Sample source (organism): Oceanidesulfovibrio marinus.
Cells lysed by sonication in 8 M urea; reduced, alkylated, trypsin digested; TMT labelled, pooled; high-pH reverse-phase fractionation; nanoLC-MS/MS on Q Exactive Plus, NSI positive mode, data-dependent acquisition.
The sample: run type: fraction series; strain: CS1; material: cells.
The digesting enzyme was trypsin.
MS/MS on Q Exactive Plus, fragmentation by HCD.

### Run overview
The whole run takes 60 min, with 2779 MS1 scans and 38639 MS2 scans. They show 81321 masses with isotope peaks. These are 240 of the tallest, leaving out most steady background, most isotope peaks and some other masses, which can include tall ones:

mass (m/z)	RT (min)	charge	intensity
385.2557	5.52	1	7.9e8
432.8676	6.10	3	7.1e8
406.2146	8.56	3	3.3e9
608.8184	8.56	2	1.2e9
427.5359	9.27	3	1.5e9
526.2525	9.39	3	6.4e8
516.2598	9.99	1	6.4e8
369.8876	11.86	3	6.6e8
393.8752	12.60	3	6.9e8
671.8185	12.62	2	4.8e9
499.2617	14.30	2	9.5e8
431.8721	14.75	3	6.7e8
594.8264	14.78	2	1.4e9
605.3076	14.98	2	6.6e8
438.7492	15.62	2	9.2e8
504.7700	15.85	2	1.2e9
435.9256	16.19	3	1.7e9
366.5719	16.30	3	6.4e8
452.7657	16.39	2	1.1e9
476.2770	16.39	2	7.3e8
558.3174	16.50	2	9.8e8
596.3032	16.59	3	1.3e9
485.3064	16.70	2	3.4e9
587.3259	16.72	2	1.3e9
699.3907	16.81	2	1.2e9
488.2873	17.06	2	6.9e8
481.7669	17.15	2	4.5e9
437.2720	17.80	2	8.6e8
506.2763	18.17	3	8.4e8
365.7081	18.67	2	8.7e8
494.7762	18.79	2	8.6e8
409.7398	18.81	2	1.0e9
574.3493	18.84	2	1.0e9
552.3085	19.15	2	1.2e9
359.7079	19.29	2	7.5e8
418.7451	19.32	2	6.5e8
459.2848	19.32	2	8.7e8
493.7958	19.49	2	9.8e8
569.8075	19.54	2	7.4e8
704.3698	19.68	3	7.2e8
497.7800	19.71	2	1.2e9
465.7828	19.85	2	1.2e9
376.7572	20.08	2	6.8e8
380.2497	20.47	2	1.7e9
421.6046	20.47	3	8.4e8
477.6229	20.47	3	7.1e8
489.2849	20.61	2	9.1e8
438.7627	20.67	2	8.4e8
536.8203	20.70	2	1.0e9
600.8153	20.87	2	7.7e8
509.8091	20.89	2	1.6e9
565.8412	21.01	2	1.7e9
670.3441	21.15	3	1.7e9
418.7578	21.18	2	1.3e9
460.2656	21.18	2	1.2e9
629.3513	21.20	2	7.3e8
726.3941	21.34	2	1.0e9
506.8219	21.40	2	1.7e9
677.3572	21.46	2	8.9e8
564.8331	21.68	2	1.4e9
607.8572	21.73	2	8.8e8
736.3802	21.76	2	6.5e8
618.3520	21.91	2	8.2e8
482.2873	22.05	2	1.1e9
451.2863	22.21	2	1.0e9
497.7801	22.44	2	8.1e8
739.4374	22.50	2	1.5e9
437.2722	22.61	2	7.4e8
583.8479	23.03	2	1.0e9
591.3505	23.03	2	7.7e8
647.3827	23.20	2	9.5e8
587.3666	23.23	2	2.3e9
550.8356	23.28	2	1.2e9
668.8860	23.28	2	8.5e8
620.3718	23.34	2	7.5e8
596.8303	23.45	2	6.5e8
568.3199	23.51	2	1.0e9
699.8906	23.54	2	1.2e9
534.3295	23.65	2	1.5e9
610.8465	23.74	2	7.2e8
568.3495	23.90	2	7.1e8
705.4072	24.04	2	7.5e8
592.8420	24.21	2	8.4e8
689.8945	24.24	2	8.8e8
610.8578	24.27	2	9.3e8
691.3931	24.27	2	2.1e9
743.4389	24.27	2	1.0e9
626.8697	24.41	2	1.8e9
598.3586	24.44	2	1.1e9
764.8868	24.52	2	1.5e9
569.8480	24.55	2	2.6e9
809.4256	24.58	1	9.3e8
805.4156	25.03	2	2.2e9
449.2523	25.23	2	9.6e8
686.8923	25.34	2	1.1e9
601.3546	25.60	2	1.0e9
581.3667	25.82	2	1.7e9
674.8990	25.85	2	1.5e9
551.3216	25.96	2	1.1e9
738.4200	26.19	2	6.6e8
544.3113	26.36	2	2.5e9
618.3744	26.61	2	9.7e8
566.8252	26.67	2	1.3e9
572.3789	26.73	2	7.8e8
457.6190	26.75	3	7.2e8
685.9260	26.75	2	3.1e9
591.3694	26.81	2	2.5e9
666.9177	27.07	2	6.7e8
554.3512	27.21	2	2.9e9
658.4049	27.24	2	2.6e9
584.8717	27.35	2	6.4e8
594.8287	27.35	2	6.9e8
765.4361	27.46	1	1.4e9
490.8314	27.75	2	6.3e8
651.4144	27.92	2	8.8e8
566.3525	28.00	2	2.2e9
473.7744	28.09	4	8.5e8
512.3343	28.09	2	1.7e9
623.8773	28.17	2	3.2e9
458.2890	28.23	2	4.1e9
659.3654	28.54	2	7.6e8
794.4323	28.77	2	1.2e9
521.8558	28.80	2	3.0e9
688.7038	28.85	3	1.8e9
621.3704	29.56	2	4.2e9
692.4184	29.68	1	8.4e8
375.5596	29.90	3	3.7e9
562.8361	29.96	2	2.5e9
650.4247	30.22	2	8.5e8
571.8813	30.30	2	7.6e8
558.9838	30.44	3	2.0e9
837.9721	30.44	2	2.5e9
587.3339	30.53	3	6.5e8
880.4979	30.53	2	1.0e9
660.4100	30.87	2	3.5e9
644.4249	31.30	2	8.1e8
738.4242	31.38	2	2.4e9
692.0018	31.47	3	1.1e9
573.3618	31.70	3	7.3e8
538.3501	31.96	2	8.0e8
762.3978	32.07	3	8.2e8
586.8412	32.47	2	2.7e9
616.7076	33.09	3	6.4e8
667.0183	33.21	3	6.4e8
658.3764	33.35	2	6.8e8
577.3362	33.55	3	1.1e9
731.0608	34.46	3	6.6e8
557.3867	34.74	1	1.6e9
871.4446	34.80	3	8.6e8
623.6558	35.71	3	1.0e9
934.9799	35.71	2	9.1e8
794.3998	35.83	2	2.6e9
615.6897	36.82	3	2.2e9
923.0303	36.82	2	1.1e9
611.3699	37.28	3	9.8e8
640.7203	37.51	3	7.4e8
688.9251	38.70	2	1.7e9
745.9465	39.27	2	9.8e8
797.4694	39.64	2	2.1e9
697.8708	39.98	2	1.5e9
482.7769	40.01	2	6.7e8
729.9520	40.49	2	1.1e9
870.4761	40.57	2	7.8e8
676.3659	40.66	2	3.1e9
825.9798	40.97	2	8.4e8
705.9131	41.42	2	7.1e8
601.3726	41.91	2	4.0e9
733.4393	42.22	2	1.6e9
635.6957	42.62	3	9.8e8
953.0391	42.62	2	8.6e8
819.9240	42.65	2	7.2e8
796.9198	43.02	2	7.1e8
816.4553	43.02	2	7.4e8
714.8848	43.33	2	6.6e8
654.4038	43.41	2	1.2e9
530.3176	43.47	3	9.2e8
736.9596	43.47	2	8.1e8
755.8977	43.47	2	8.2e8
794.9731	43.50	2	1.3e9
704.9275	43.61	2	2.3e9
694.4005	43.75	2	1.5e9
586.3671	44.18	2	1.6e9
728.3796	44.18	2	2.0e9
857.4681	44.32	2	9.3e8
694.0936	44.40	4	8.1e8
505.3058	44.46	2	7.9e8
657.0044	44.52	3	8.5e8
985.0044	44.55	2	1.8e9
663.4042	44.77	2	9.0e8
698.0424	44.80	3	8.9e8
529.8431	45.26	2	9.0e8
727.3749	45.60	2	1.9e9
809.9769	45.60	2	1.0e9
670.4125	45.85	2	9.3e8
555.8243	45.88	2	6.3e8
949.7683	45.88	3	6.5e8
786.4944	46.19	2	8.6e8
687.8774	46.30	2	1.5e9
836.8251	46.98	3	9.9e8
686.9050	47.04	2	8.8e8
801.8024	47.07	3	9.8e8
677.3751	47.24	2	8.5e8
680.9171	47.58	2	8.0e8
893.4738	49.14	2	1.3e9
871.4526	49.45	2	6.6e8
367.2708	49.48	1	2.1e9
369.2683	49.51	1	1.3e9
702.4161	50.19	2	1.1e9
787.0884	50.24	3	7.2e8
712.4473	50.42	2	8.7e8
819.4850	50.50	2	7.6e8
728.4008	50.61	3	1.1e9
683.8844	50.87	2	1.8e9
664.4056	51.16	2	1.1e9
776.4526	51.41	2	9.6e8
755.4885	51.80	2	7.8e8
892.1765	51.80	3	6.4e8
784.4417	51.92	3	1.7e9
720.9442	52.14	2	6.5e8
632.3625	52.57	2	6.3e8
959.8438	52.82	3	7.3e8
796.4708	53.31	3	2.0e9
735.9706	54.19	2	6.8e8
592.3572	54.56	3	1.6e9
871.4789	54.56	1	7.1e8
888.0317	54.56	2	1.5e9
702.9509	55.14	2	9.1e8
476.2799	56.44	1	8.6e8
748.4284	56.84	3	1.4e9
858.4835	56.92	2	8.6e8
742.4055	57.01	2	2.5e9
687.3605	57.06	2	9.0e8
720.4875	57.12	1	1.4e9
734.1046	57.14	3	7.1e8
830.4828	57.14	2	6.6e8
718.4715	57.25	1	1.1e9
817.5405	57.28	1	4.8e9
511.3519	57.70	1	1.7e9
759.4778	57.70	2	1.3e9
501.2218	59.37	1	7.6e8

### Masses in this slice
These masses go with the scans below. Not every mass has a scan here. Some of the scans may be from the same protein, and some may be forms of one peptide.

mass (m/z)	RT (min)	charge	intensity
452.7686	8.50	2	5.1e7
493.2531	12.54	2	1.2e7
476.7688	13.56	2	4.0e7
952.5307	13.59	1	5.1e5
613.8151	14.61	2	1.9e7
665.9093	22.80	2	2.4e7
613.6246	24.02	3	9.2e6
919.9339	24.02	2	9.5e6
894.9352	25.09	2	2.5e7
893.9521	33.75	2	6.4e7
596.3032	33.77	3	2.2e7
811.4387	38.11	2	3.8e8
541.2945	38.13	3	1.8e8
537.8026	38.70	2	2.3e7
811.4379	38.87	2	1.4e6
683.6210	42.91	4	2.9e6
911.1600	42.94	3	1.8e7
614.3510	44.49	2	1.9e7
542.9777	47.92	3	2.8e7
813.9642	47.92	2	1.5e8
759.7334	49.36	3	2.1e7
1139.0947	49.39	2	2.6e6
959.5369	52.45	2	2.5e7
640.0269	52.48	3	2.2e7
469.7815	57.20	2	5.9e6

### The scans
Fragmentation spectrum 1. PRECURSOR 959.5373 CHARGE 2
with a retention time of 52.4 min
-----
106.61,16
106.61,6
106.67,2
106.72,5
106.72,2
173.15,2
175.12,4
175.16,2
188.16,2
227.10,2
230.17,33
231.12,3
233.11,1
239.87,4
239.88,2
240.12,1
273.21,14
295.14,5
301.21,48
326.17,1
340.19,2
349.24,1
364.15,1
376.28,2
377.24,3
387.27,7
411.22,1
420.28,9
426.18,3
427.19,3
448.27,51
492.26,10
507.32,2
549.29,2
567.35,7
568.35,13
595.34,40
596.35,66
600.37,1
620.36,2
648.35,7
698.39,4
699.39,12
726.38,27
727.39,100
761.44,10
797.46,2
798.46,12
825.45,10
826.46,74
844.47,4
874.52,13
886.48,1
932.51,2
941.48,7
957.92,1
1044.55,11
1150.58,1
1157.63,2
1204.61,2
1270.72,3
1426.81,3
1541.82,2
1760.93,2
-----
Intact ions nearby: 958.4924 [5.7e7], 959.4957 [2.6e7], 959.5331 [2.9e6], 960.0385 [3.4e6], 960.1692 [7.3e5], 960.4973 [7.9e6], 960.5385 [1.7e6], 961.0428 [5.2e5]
Assignments: 175.12: y1+, 387.27: y3+, 1044.55: y10+, 1157.63: y11+, 1270.72: y12+, 1426.81: y14+, 1541.82: y15+, 377.24: b1+, 492.26: b2+, 549.29: b3+, 648.35: b4+, 761.44: b5+, 874.52: b6+, 349.24: a1+, 620.36: a4+, 230.17: whole tag
Proposed sequence: [TMT6plex]-FDGVIIPGGYAPDIVR
Posterior probability: 90%
Protein: Protease (DQK91_14170, A0A6P1ZHW7)

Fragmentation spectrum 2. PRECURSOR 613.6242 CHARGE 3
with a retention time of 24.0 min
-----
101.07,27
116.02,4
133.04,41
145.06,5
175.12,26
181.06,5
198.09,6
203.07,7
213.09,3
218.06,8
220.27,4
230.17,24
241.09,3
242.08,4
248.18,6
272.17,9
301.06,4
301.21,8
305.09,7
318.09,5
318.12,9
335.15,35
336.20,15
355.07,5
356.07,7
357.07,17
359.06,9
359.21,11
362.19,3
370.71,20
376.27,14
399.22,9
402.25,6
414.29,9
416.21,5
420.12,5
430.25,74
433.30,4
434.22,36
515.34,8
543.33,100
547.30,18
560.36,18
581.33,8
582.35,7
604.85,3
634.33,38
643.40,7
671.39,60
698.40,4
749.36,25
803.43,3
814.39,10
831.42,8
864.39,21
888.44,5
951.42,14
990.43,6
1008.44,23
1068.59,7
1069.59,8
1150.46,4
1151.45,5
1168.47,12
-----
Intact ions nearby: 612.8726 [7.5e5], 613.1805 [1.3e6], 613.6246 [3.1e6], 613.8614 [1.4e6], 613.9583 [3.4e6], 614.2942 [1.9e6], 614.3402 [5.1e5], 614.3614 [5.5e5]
Assignments: 175.12: y1+, 335.15: y2+, 434.22: y3+, 547.30: y4+, 634.33: y5+, 749.36: y6+, 864.39: y7+, 951.42: y8+, 1008.44: y9+, 1168.47: y10+, 359.21: b1+, 430.25: b2+, 543.33: b3+, 671.39: b4+, 831.42: b5+, 888.44: b6+, 318.12: y2-NH3+, 990.43: y9-H2O+, 1150.46: y10-H2O+, 1151.45: y10-NH3+, 814.39: b5-NH3+, 402.25: a2+, 515.34: a3+, 643.40: a4+, 803.43: a5+, 145.06: internal-GS, 203.07: internal-SD, 218.06: internal-C[Carbamidomethyl]G, 305.09: internal-C[Carbamidomethyl]GS, 318.09: internal-SDD, 420.12: internal-C[Carbamidomethyl]GSD, 101.07: imm(Q), 133.04: imm(C(cam)), 230.17: whole tag
Proposed sequence: [TMT6plex]-EALQC[Carbamidomethyl]GSDDSLVC[Carbamidomethyl]R
Posterior probability: 99%
Protein: Peptidase M48 domain-containing protein (E8L03_04555, A0ABX6ND26)

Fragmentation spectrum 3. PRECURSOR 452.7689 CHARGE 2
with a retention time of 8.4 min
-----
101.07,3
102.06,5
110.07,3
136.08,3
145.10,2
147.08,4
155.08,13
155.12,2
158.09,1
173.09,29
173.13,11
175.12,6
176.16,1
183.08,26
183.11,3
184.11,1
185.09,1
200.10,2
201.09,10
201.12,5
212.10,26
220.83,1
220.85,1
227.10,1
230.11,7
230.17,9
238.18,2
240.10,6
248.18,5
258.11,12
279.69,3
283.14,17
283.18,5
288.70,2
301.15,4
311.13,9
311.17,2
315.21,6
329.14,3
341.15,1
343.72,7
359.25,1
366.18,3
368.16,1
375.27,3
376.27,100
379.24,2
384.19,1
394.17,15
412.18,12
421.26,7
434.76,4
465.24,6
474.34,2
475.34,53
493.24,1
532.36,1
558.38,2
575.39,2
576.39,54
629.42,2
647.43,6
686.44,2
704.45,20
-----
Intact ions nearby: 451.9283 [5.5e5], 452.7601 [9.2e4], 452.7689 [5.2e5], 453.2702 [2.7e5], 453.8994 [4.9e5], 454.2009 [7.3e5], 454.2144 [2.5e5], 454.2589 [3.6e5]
Assignments: 376.27: y1+, 475.34: y2+, 576.39: y3+, 647.43: y4+, 704.45: y5+, 201.09: b2+, 258.11: b3+, 329.14: b4+, 359.25: y1-NH3+, 558.38: y3-H2O+, 629.42: y4-H2O+, 315.21: y4-H2O++, 686.44: y5-H2O+, 343.72: y5-H2O++, 379.24: y6-H2O++, 183.08: b2-H2O+, 240.10: b3-H2O+, 311.13: b4-H2O+, 412.18: b5-H2O+, 102.06: a1+, 173.09: a2+, 230.11: a3+, 301.15: a4+, 173.13: internal-TV-CO, 183.11: internal-TV-H2O, 200.10: internal-AGA, 201.12: internal-TV, 230.17: whole tag
Proposed sequence: EAGATVK[TMT6plex]
Posterior probability: 99%
Protein: Protease (DQK91_14170, A0A6P1ZHW7)

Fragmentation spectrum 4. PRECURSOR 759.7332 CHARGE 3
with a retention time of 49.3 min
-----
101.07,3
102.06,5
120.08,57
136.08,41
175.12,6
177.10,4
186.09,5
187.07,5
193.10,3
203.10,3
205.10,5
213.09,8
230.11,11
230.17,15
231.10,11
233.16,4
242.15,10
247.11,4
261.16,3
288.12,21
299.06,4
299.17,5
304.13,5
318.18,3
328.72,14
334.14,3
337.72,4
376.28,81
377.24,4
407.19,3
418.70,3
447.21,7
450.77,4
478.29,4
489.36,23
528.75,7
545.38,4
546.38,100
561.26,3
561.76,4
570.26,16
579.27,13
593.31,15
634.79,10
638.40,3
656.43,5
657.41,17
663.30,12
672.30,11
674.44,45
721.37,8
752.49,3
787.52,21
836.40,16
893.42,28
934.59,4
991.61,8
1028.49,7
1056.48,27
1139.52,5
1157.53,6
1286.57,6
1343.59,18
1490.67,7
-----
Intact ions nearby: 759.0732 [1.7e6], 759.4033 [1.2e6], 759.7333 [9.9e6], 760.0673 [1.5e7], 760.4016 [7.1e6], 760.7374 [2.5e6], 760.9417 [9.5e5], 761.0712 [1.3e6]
Assignments: 376.28: y1+, 489.36: y2+, 546.38: y3+, 674.44: y4+, 337.72: y4++, 787.52: y5+, 934.59: y6+, 991.61: y7+, 377.24: b1+, 478.29: b2+, 593.31: b3+, 721.37: b4+, 836.40: b5+, 893.42: b6+, 1056.48: b7+, 1157.53: b8+, 1286.57: b9+, 1343.59: b10+, 1490.67: b11+, 656.43: y4-H2O+, 657.41: y4-NH3+, 1139.52: b8-H2O+, 1028.49: a7+, 177.10: internal-GF-CO, 186.09: internal-QG, 187.07: internal-EG, 203.10: internal-TE-CO, 205.10: internal-GF, 213.09: internal-TE-H2O, 231.10: internal-TE, 233.16: internal-FL-CO, 242.15: internal-LQ, 261.16: internal-FL, 288.12: internal-TEG, 299.17: internal-LQG, 318.18: internal-GFL, 334.14: internal-EGF, 101.07: imm(Q), 102.06: imm(E), 120.08: imm(F), 136.08: imm(Y), 230.17: whole tag
Proposed sequence: [TMT6plex]-FTDQDGYTEGFLQGIK[TMT6plex]
Posterior probability: 99%
Protein: Flagellar hook protein FlgE (E8L03_18075, A0ABX6NLX4)

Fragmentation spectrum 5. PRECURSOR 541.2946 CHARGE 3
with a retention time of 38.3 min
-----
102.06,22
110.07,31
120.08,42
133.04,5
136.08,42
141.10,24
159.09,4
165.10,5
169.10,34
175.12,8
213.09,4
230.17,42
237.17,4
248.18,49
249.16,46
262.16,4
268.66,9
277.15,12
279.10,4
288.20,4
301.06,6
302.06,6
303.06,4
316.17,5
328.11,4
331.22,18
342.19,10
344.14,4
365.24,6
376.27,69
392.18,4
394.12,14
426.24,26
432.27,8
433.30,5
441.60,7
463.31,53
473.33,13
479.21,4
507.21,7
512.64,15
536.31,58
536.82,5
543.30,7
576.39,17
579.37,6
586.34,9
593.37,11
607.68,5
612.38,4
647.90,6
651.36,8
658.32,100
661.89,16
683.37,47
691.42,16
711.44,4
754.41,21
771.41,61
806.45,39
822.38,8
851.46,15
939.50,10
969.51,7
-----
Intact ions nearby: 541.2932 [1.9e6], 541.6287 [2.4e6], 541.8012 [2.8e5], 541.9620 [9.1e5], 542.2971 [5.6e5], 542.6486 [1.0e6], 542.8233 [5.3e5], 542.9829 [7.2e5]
Assignments: 376.27: y1+, 536.31: y2+, 268.66: y2++, 683.37: y3+, 342.19: y3++, 754.41: y4+, 851.46: y5+, 426.24: y5++, 331.22: b1+, 543.30: b3+, 658.32: b4+, 771.41: b5+, 939.50: b7+, 141.10: internal-PA-CO, 169.10: internal-PA, 213.09: internal-PD, 316.17: internal-PAF, 328.11: internal-PDD, 344.14: internal-DDL, 120.08: imm(F), 133.04: imm(C(cam)), 230.17: whole tag
Proposed sequence: [TMT6plex]-TPDDLPAFC[Carbamidomethyl]K[TMT6plex]
Posterior probability: 99%
Protein: Protease (DQK91_14170, A0A6P1ZHW7)

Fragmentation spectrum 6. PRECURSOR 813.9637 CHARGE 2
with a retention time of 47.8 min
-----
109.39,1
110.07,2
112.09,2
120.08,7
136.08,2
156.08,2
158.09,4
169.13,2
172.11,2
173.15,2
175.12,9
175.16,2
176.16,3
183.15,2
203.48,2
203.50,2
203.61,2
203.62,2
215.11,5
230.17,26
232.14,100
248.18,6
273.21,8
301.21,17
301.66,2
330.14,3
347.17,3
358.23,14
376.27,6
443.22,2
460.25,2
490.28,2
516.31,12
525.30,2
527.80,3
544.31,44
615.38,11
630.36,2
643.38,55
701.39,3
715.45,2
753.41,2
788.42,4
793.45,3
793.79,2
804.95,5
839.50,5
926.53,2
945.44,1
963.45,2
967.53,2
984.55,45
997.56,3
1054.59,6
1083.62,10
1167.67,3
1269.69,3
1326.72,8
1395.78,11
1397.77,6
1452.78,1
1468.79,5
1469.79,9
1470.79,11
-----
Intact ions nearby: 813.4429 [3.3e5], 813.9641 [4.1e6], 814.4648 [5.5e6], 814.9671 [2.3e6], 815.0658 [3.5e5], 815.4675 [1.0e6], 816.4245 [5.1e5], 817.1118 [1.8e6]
Assignments: 175.12: y1+, 232.14: y2+, 347.17: y3+, 460.25: y4+, 630.36: y6+, 701.39: y7+, 788.42: y8+, 984.55: y10+, 1083.62: y11+, 1269.69: y12+, 1326.72: y13+, 301.21: b1+, 358.23: b2+, 544.31: b3+, 643.38: b4+, 839.50: b6+, 926.53: b7+, 997.56: b8+, 1054.59: b9+, 1167.67: b10+, 1395.78: b12+, 158.09: y1-NH3+, 215.11: y2-NH3+, 330.14: y3-NH3+, 443.22: y4-NH3+, 967.53: y10-NH3+, 273.21: a1+, 516.31: a3+, 615.38: a4+, 804.95: precursor-H2O++, 525.30: internal-PVSAGI, 112.09: imm(R-NH3), 230.17: whole tag
Proposed sequence: [TMT6plex]-AGWVPVSAGILDGR
Posterior probability: 99%
Protein: Protease (DQK91_14170, A0A6P1ZHW7)

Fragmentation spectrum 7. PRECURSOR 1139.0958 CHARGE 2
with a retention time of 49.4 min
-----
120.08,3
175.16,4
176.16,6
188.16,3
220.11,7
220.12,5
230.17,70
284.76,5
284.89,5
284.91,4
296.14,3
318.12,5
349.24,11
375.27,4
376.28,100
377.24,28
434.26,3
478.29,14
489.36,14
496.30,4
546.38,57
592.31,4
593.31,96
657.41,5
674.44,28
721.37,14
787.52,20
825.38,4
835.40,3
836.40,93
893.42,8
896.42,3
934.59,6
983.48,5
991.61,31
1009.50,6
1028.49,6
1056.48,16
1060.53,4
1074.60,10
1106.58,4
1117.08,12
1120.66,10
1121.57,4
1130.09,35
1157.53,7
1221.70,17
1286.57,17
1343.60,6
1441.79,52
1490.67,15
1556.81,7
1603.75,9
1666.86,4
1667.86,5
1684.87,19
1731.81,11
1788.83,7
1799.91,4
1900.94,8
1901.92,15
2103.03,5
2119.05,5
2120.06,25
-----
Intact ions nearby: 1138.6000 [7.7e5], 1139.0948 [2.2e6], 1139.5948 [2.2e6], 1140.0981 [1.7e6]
Same neutral mass as scan 4, in a different charge state and at about the same time. The peaks in common include that scan's b11+, y1+, y2+, y3+, y4+, y5+, y6+ and y7+.
Assignments: 376.28: y1+, 489.36: y2+, 546.38: y3+, 674.44: y4+, 787.52: y5+, 934.59: y6+, 991.61: y7+, 1120.66: y8+, 1221.70: y9+, 1441.79: y11+, 1556.81: y12+, 1684.87: y13+, 1799.91: y14+, 1900.94: y15+, 377.24: b1+, 478.29: b2+, 593.31: b3+, 721.37: b4+, 836.40: b5+, 893.42: b6+, 1056.48: b7+, 1157.53: b8+, 1286.57: b9+, 1343.60: b10+, 1490.67: b11+, 1603.75: b12+, 1731.81: b13+, 1788.83: b14+, 1901.92: b15+, 657.41: y4-NH3+, 1666.86: y13-H2O+, 1667.86: y13-NH3+, 349.24: a1+, 1028.49: a7+, 1130.09: precursor-H2O++, 120.08: imm(F), 230.17: whole tag
Proposed sequence: [TMT6plex]-FTDQDGYTEGFLQGIK[TMT6plex]
Posterior probability: 99%
Protein: Flagellar hook protein FlgE (E8L03_18075, A0ABX6NLX4)

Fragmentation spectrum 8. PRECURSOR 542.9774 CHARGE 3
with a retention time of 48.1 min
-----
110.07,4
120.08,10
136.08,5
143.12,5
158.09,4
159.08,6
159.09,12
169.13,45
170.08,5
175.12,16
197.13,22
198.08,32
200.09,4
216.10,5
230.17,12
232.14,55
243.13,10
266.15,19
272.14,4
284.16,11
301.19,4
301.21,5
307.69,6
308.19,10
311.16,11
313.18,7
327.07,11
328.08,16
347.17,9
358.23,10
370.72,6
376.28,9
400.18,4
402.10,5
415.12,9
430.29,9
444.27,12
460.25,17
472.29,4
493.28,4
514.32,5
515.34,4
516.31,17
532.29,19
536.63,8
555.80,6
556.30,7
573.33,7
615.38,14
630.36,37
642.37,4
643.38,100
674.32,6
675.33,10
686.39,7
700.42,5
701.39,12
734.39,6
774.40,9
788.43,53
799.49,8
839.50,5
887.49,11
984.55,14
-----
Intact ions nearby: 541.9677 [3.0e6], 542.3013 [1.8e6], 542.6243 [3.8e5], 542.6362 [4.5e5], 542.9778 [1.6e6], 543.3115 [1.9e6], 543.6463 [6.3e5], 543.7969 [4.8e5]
The same neutral mass as scan 6, at another charge and at about the same time. The peaks in common include that scan's y1+, y2+, y3+, y4+, y6+, y7+, y8+ and y10+.
Assignments: 175.12: y1+, 232.14: y2+, 347.17: y3+, 460.25: y4+, 573.33: y5+, 630.36: y6+, 701.39: y7+, 788.43: y8+, 887.49: y9+, 984.55: y10+, 301.21: b1+, 358.23: b2+, 643.38: b4+, 839.50: b6+, 158.09: y1-NH3+, 516.31: a3+, 615.38: a4+, 159.08: internal-SA, 169.13: internal-VP-CO, 197.13: internal-VP, 216.10: internal-SAG, 266.15: internal-PVS-H2O, 284.16: internal-PVS, 159.09: imm(W), 230.17: whole tag
Proposed sequence: [TMT6plex]-AGWVPVSAGILDGR
Posterior probability: 99%
Protein: Protease (DQK91_14170, A0A6P1ZHW7)

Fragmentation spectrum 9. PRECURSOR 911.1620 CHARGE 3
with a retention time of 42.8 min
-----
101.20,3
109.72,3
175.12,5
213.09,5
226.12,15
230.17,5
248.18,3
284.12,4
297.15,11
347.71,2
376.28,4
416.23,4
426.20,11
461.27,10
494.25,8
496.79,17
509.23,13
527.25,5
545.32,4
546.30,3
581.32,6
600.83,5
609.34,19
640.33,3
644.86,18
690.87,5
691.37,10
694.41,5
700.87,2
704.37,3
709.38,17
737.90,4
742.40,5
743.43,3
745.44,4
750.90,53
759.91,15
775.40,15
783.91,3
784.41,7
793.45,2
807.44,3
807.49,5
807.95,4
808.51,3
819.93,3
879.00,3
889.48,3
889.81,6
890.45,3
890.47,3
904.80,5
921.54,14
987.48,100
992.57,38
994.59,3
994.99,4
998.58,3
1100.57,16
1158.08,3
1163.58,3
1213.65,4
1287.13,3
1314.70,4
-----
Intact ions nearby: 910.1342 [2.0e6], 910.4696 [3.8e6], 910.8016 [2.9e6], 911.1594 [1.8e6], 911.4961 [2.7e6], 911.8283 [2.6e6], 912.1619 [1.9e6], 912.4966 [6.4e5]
Assignments: 175.12: y1+, 546.30: y6+, 704.37: y8+, 775.40: y9+, 987.48: y11+, 494.25: y11++, 1100.57: y12+, 1213.65: y13+, 1314.70: y14+, 581.32: b3+, 694.41: b4+, 347.71: b4++, 807.49: b5+, 921.54: b6+, 461.27: b6++, 992.57: b7+, 496.79: b7++, 545.32: b8++, 609.34: b9++, 644.86: b10++, 709.38: b11++, 759.91: b12++, 600.83: b9-NH3++, 700.87: b11-NH3++, 750.90: b12-H2O++, 213.09: internal-PD, 226.12: internal-PQ, 284.12: internal-PDA, 297.15: internal-APQ, 426.20: internal-PQAE, 527.25: internal-PQAET, 640.33: internal-PQAETL, 230.17: whole tag
Proposed sequence: [TMT6plex]-VHDLLNAPQAETLIPDASASAAAAR
Posterior probability: 99%
Protein: MCE family protein (DQK91_08325, A0A6P1ZIE9)

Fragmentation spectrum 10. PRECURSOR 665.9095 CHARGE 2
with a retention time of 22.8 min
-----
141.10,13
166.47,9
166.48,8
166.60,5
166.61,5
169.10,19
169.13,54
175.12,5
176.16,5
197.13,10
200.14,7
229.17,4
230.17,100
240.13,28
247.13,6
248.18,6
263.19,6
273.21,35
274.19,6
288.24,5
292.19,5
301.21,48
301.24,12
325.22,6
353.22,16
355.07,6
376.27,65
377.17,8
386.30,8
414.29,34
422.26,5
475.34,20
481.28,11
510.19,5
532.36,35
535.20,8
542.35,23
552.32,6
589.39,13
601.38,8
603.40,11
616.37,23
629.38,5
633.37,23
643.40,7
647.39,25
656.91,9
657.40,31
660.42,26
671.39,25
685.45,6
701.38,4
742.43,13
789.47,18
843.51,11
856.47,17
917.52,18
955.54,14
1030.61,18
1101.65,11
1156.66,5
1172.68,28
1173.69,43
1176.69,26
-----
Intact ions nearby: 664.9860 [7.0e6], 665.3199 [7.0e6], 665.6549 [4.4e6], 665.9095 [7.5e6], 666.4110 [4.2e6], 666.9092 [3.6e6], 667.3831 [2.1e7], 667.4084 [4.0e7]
Assignments: 376.27: y1+, 475.34: y2+, 589.39: y3+, 660.42: y4+, 789.47: y5+, 917.52: y6+, 1030.61: y7+, 301.21: b1+, 414.29: b2+, 542.35: b3+, 671.39: b4+, 742.43: b5+, 856.47: b6+, 955.54: b7+, 643.40: y4-NH3+, 273.21: a1+, 386.30: a2+, 656.91: precursor-H2O++, 657.40: precursor-NH3++, 230.17: whole tag
Proposed sequence: [TMT6plex]-ALQEANVK[TMT6plex]
Posterior probability: 99%
Protein: MCE family protein (DQK91_08325, A0A6P1ZIE9)

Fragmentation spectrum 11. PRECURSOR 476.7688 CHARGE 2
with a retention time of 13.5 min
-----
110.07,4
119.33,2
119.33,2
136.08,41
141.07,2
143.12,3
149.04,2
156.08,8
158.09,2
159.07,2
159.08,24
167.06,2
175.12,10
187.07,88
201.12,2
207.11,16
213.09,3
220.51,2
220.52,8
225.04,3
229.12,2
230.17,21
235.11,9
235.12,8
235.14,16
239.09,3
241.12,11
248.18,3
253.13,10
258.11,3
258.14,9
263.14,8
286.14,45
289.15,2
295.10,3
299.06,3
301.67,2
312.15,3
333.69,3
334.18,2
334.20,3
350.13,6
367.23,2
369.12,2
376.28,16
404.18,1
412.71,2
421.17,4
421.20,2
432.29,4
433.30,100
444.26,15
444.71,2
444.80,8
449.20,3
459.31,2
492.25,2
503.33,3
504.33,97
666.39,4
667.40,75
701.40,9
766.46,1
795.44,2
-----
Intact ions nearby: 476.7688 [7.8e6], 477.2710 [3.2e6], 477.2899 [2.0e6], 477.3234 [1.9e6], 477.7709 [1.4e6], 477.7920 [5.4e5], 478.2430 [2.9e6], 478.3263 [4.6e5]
Assignments: 376.28: y1+, 433.30: y2+, 504.33: y3+, 667.40: y4+, 334.20: y4++, 766.46: y5+, 187.07: b2+, 286.14: b3+, 449.20: b4+, 159.08: a2+, 258.14: a3+, 421.20: a4+, 207.11: internal-YA-CO, 235.11: internal-YA, 235.14: internal-VY-CO, 263.14: internal-VY, 334.18: internal-AVY, 136.08: imm(Y), 230.17: whole tag
Proposed sequence: DAVYAGK[TMT6plex]
Posterior probability: 95%
Protein: Protease (DQK91_14170, A0A6P1ZHW7)

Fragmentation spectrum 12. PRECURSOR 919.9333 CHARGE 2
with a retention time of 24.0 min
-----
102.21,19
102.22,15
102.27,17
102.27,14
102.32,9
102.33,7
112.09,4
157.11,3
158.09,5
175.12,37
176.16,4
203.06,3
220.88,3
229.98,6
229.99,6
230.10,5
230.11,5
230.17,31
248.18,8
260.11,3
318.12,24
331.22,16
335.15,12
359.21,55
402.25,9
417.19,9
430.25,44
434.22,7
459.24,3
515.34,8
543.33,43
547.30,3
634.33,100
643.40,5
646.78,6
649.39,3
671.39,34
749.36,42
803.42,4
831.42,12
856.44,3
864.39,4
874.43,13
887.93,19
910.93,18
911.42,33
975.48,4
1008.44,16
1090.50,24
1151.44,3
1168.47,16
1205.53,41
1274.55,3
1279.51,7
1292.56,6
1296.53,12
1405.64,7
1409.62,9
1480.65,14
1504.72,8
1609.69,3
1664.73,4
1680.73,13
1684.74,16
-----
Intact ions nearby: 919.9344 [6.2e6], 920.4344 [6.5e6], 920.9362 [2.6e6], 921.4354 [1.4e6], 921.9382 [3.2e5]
The same neutral mass as scan 2, in a different charge state and at about the same time. Shared peaks include scan 2's y2+, y3+, y4+, y5+, y6+, y7+, y9+ and y10+.
Assignments: 175.12: y1+, 335.15: y2+, 434.22: y3+, 547.30: y4+, 634.33: y5+, 749.36: y6+, 864.39: y7+, 1008.44: y9+, 1168.47: y10+, 1296.53: y11+, 1409.62: y12+, 1480.65: y13+, 359.21: b1+, 430.25: b2+, 543.33: b3+, 671.39: b4+, 831.42: b5+, 975.48: b7+, 1090.50: b8+, 1205.53: b9+, 1292.56: b10+, 1405.64: b11+, 1504.72: b12+, 157.11: y1-H2O+, 158.09: y1-NH3+, 318.12: y2-NH3+, 417.19: y3-NH3+, 1151.44: y10-NH3+, 1279.51: y11-NH3+, 1274.55: b10-H2O+, 331.22: a1+, 402.25: a2+, 515.34: a3+, 643.40: a4+, 803.42: a5+, 910.93: precursor-H2O++, 911.42: precursor-NH3++, 260.11: internal-VC[Carbamidomethyl], 112.09: imm(R-NH3), 230.17: whole tag
Proposed sequence: [TMT6plex]-EALQC[Carbamidomethyl]GSDDSLVC[Carbamidomethyl]R
Posterior probability: 99%
Protein: Peptidase M48 domain-containing protein (E8L03_04555, A0ABX6ND26)

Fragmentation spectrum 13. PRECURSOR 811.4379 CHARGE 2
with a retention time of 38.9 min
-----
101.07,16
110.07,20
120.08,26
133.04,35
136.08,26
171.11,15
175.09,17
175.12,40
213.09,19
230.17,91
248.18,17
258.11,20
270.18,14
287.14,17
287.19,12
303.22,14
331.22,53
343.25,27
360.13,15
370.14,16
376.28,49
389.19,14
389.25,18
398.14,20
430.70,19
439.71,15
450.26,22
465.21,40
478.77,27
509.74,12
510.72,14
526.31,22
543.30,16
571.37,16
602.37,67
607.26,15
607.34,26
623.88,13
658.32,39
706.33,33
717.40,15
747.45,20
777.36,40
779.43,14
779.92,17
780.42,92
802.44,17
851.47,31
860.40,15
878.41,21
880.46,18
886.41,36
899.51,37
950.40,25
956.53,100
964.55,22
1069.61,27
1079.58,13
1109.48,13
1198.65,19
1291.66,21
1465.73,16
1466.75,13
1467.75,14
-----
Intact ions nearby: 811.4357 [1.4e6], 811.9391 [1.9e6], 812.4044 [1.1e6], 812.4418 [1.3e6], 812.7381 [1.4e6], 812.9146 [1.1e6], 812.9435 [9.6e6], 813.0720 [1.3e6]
Same neutral mass as scan 5, at another charge. The peaks in common include scan 5's b1+, b3+, b4+, y1+ and y5+.
Assignments: 376.28: y1+, 851.47: y5+, 964.55: y6+, 1079.58: y7+, 1291.66: y9+, 331.22: b1+, 543.30: b3+, 658.32: b4+, 303.22: a1+, 802.44: precursor-H2O++, 120.08: imm(F), 133.04: imm(C(cam)), 230.17: whole tag
Proposed sequence: [TMT6plex]-TPDDLPAFC[Carbamidomethyl]K[TMT6plex]
Posterior probability: 95%
Protein: Protease (DQK91_14170, A0A6P1ZHW7)
Likely also present: [TMT6plex]-M[Oxidation]DDVATC[Carbamidomethyl]AQEIGPYLHTLR (3+, m/z 812.40): 175.12: y1+, 389.25: y3+, 526.31: y4+, 607.26: b3+, 706.33: b4+, 777.36: b5+, 878.41: b6+, 899.51: y7+, 956.53: y8+, 1069.61: y9+, 1109.48: b8+, 1198.65: y10+

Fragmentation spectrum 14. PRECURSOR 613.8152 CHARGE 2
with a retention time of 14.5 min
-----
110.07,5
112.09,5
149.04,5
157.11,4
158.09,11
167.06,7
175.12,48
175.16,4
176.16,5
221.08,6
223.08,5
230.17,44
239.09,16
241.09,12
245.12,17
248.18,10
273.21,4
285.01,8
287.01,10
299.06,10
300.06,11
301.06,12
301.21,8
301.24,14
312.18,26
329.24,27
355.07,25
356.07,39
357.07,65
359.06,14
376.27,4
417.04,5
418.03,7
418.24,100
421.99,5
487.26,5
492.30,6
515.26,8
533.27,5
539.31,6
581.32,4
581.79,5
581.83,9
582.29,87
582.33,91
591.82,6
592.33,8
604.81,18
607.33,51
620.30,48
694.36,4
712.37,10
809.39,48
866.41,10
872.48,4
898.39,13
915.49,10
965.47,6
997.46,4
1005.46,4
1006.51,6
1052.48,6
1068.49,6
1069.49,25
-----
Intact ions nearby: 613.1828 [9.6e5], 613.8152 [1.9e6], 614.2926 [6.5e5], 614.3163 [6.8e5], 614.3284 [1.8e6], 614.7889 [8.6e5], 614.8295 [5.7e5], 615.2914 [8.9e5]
Assignments: 175.12: y1+, 418.24: y4+, 533.27: y5+, 620.30: y6+, 898.39: y8+, 329.24: b1+, 492.30: b2+, 607.33: b3+, 694.36: b4+, 809.39: b5+, 866.41: b6+, 965.47: b7+, 157.11: y1-H2O+, 158.09: y1-NH3+, 245.12: y2-NH3+, 515.26: y5-H2O+, 301.24: a1+, 604.81: precursor-H2O++, 112.09: imm(R-NH3), 230.17: whole tag
Proposed sequence: [TMT6plex]-VYDSN[Deamidated]GVSR
Posterior probability: 99%
Protein: Flagellar hook protein FlgE (E8L03_18075, A0ABX6NLX4)

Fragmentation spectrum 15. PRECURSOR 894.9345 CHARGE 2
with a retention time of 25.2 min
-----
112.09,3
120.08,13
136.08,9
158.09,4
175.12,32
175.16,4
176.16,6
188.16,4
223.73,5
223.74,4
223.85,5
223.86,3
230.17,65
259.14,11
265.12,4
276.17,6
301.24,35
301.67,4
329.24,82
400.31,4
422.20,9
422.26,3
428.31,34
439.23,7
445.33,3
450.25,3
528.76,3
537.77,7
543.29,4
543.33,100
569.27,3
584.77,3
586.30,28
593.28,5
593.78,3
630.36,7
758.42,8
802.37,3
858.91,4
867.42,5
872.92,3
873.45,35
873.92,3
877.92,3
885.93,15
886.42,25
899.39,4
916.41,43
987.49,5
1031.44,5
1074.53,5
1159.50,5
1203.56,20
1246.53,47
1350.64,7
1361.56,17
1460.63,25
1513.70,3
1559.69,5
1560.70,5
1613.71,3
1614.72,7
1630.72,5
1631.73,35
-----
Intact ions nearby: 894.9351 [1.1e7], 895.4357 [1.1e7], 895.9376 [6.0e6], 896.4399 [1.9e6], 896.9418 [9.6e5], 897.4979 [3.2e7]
Assignments: 175.12: y1+, 276.17: y2+, 439.23: y3+, 586.30: y4+, 802.37: y6+, 916.41: y7+, 1031.44: y8+, 1159.50: y9+, 1246.53: y10+, 1361.56: y11+, 1460.63: y12+, 329.24: b1+, 428.31: b2+, 543.33: b3+, 630.36: b4+, 758.42: b5+, 873.45: b6+, 987.49: b7+, 1074.53: b8+, 1203.56: b9+, 1350.64: b10+, 1513.70: b11+, 158.09: y1-NH3+, 259.14: y2-NH3+, 422.20: y3-NH3+, 569.27: y4-NH3+, 899.39: y7-NH3+, 301.24: a1+, 400.31: a2+, 885.93: precursor-H2O++, 886.42: precursor-NH3++, 265.12: internal-YT, 112.09: imm(R-NH3), 120.08: imm(F), 136.08: imm(Y), 230.17: whole tag
Proposed sequence: [TMT6plex]-VVDSQDNSEFYTR
Posterior probability: 99%
Protein: Flagellar hook protein FlgE (E8L03_18075, A0ABX6NLX4)

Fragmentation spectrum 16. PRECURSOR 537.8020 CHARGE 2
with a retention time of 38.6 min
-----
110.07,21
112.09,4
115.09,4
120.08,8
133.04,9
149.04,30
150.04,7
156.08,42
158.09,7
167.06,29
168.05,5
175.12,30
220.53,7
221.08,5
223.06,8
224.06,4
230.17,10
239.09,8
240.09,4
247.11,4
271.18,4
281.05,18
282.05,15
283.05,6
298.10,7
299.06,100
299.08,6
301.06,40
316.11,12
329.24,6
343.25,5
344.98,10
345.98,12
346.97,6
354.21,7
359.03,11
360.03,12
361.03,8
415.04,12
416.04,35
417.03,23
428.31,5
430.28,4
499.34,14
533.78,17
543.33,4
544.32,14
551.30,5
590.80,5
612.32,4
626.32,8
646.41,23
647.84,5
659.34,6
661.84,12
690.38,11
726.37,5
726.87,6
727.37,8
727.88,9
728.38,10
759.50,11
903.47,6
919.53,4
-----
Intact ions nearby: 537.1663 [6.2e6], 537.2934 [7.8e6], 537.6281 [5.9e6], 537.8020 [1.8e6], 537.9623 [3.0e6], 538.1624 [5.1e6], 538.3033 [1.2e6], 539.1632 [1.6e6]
Assignments: 156.08: y1+, 316.11: y2+, 329.24: b1+, 428.31: b2+, 499.34: b3+, 646.41: b4+, 759.50: b5+, 919.53: b6+, 298.10: y2-H2O+, 110.07: imm(H), 120.08: imm(F), 133.04: imm(C(cam)), 230.17: whole tag
Proposed sequence: [TMT6plex]-VVAFIC[Carbamidomethyl]H
Posterior probability: 99%
Protein: Protease (DQK91_14170, A0A6P1ZHW7)

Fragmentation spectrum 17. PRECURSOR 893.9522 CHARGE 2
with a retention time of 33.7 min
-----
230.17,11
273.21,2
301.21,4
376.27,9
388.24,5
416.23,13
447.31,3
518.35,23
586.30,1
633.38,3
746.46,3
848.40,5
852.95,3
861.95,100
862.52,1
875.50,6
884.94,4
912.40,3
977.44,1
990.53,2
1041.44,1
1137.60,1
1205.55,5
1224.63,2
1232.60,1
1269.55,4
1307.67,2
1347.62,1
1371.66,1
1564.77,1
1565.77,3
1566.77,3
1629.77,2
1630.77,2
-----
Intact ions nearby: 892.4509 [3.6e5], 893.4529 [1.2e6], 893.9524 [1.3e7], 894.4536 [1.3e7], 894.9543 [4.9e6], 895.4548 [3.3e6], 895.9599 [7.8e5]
Assignments: 376.27: y1+, 447.31: y2+, 518.35: y3+, 633.38: y4+, 746.46: y5+, 875.50: y6+, 990.53: y7+, 1137.60: y8+, 1224.63: y9+, 1371.66: y10+, 301.21: b1+, 416.23: b2+, 912.40: b6+, 1041.44: b7+, 1269.55: b9+, 1307.67: y10-CH4SO+, 586.30: b4-CH4SO+, 848.40: b6-CH4SO+, 977.44: b7-CH4SO+, 1205.55: b9-CH4SO+, 1347.62: b11-CH4SO+, 273.21: a1+, 388.24: a2+, 861.95: precursor-CH4SO++, 884.94: precursor-H2O++, 230.17: whole tag
Proposed sequence: [TMT6plex]-ADM[Oxidation]SFDELDAAK[TMT6plex]
Posterior probability: 99%
Protein: Protease (DQK91_14170, A0A6P1ZHW7)

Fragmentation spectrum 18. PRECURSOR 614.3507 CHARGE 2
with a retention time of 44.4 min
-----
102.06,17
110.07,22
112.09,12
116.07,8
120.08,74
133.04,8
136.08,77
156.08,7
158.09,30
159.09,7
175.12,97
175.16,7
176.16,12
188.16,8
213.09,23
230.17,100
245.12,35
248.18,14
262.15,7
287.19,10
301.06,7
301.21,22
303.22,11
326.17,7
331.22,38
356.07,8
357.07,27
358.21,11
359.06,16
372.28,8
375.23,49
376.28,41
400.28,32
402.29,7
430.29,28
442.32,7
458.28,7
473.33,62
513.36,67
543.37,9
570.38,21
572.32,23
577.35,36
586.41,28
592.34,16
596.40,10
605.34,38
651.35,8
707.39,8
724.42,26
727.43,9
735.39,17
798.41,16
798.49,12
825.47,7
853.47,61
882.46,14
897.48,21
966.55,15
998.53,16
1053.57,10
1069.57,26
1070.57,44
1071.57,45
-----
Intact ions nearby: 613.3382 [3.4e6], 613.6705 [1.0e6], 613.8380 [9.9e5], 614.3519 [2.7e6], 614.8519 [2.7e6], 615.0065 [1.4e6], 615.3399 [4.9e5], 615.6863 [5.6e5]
Assignments: 175.12: y1+, 262.15: y2+, 375.23: y3+, 651.35: y5+, 798.41: y6+, 897.48: y7+, 331.22: b1+, 430.29: b2+, 577.35: b3+, 724.42: b4+, 853.47: b5+, 966.55: b6+, 1053.57: b7+, 158.09: y1-NH3+, 245.12: y2-NH3+, 358.21: y3-NH3+, 303.22: a1+, 402.29: a2+, 825.47: a5+, 605.34: precursor-H2O++, 102.06: imm(E), 112.09: imm(R-NH3), 120.08: imm(F), 230.17: whole tag
Proposed sequence: [TMT6plex]-TVFFELSR
Posterior probability: 99%
Protein: TetR/AcrR family transcriptional regulator (DQK91_10310, A0A6P1ZGU6)

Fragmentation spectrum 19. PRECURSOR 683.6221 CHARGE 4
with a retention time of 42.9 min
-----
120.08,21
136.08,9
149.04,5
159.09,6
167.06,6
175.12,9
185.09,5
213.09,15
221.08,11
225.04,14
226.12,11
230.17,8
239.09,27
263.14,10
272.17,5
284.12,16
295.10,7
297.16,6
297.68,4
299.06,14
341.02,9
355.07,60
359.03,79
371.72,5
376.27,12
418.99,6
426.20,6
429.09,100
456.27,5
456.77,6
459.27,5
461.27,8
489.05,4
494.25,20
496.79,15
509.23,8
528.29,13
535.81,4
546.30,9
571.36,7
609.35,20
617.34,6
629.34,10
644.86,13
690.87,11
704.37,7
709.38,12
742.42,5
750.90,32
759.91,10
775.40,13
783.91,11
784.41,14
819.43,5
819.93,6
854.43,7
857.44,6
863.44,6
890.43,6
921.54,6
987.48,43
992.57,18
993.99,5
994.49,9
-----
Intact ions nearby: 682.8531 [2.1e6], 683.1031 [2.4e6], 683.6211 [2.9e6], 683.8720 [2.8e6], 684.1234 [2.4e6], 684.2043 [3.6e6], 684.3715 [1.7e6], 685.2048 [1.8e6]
Same neutral mass as scan 9, at another charge and at about the same time. Recurring here: that scan's b11++, b12++, y1+, y6+, y8+, y9+, y11+ and y11++.
Assignments: 175.12: y1+, 459.27: y5+, 546.30: y6+, 617.34: y7+, 704.37: y8+, 775.40: y9+, 890.43: y10+, 987.48: y11+, 494.25: y11++, 921.54: b6+, 461.27: b6++, 992.57: b7+, 496.79: b7++, 609.35: b9++, 644.86: b10++, 709.38: b11++, 759.91: b12++, 528.29: y6-H2O+, 750.90: b12-H2O++, 284.12: internal-PDA, 297.16: internal-APQ, 426.20: internal-PQAE, 230.17: whole tag
Proposed sequence: [TMT6plex]-VHDLLNAPQAETLIPDASASAAAAR
Posterior probability: 99%
Protein: MCE family protein (DQK91_08325, A0A6P1ZIE9)

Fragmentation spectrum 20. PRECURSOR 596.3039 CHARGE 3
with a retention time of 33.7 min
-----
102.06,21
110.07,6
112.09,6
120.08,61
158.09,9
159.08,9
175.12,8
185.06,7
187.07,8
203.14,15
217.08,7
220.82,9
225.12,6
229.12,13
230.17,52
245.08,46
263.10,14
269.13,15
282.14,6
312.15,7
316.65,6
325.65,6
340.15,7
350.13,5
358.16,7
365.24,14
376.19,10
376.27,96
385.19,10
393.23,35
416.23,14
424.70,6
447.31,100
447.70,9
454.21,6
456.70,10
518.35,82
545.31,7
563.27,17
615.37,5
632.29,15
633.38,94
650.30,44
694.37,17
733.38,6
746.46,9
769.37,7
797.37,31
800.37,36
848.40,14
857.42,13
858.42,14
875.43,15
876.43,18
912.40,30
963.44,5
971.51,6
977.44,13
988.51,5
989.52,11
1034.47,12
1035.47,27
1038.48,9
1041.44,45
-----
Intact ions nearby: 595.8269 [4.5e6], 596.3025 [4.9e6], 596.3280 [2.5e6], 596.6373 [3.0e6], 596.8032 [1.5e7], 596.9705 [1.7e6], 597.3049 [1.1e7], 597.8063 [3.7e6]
The same neutral mass as scan 17, at another charge and at about the same time. The peaks in common include scan 17's b2+, b6+, b7+, y1+, y2+, y3+, y4+ and y5+.
Assignments: 376.27: y1+, 447.31: y2+, 518.35: y3+, 633.38: y4+, 746.46: y5+, 416.23: b2+, 563.27: b3+, 650.30: b4+, 797.37: b5+, 912.40: b6+, 1041.44: b7+, 615.37: y4-H2O+, 632.29: b4-H2O+, 733.38: b5-CH4SO+, 848.40: b6-CH4SO+, 977.44: b7-CH4SO+, 769.37: a5+, 159.08: internal-DA-CO, 187.07: internal-DA, 217.08: internal-DE-CO, 229.12: internal-LD, 245.08: internal-DE, 263.10: internal-FD, 340.15: internal-DEL-H2O, 350.13: internal-SFD, 358.16: internal-DEL, 102.06: imm(E), 120.08: imm(F), 230.17: whole tag
Proposed sequence: [TMT6plex]-ADM[Oxidation]SFDELDAAK[TMT6plex]
Posterior probability: 99%
Protein: Protease (DQK91_14170, A0A6P1ZHW7)

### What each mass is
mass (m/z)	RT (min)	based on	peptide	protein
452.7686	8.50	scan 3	EAGATVK[TMT6plex]	Protease (A0A6P1ZHW7)
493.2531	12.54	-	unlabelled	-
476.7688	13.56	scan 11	DAVYAGK[TMT6plex]	Protease (A0A6P1ZHW7)
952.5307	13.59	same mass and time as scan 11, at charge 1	DAVYAGK[TMT6plex]	Protease (A0A6P1ZHW7)
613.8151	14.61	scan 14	[TMT6plex]-VYDSN[Deamidated]GVSR	Flagellar hook protein FlgE (A0ABX6NLX4)
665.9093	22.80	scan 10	[TMT6plex]-ALQEANVK[TMT6plex]	MCE family protein (A0A6P1ZIE9)
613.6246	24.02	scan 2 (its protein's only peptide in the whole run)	[TMT6plex]-EALQC[Carbamidomethyl]GSDDSLVC[Carbamidomethyl]R	Peptidase M48 domain-containing protein (A0ABX6ND26) (rests on one peptide)
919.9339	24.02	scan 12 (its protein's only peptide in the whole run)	[TMT6plex]-EALQC[Carbamidomethyl]GSDDSLVC[Carbamidomethyl]R	Peptidase M48 domain-containing protein (A0ABX6ND26) (rests on one peptide)
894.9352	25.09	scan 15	[TMT6plex]-VVDSQDNSEFYTR	Flagellar hook protein FlgE (A0ABX6NLX4)
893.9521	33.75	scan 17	[TMT6plex]-ADM[Oxidation]SFDELDAAK[TMT6plex]	Protease (A0A6P1ZHW7)
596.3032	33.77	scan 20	[TMT6plex]-ADM[Oxidation]SFDELDAAK[TMT6plex]	Protease (A0A6P1ZHW7)
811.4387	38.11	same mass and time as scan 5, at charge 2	[TMT6plex]-TPDDLPAFC[Carbamidomethyl]K[TMT6plex]	Protease (A0A6P1ZHW7)
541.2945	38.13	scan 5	[TMT6plex]-TPDDLPAFC[Carbamidomethyl]K[TMT6plex]	Protease (A0A6P1ZHW7)
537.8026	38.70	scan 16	[TMT6plex]-VVAFIC[Carbamidomethyl]H	Protease (A0A6P1ZHW7)
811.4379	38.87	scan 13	[TMT6plex]-TPDDLPAFC[Carbamidomethyl]K[TMT6plex]	Protease (A0A6P1ZHW7)
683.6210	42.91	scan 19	[TMT6plex]-VHDLLNAPQAETLIPDASASAAAAR	MCE family protein (A0A6P1ZIE9)
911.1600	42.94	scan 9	[TMT6plex]-VHDLLNAPQAETLIPDASASAAAAR	MCE family protein (A0A6P1ZIE9)
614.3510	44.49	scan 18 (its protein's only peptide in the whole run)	[TMT6plex]-TVFFELSR	TetR/AcrR family transcriptional regulator (A0A6P1ZGU6) (rests on one peptide)
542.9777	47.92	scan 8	[TMT6plex]-AGWVPVSAGILDGR	Protease (A0A6P1ZHW7)
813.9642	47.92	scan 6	[TMT6plex]-AGWVPVSAGILDGR	Protease (A0A6P1ZHW7)
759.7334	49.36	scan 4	[TMT6plex]-FTDQDGYTEGFLQGIK[TMT6plex]	Flagellar hook protein FlgE (A0ABX6NLX4)
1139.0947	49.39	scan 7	[TMT6plex]-FTDQDGYTEGFLQGIK[TMT6plex]	Flagellar hook protein FlgE (A0ABX6NLX4)
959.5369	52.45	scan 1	[TMT6plex]-FDGVIIPGGYAPDIVR	Protease (A0A6P1ZHW7)
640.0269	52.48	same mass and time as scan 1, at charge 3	[TMT6plex]-FDGVIIPGGYAPDIVR	Protease (A0A6P1ZHW7)
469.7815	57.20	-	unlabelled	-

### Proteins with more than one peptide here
- Scans 1, 3, 5, 6, 8, 11, 13, 16, 17 and 20: 7 peptides of Protease (DQK91_14170, A0A6P1ZHW7). These scans cover residues 31-37, 44-50, 57-84, 102-122 and 157-166 of its 174 residues.
- Scans 4, 7, 14 and 15: 3 peptides of Flagellar hook protein FlgE (E8L03_18075, A0ABX6NLX4). These scans cover residues 99-111, 217-225 and 379-394 of its 505 residues.
- Scans 9, 10 and 19: 2 peptides of MCE family protein (DQK91_08325, A0A6P1ZIE9). These scans cover residues 206-213 and 233-257 of its 385 residues.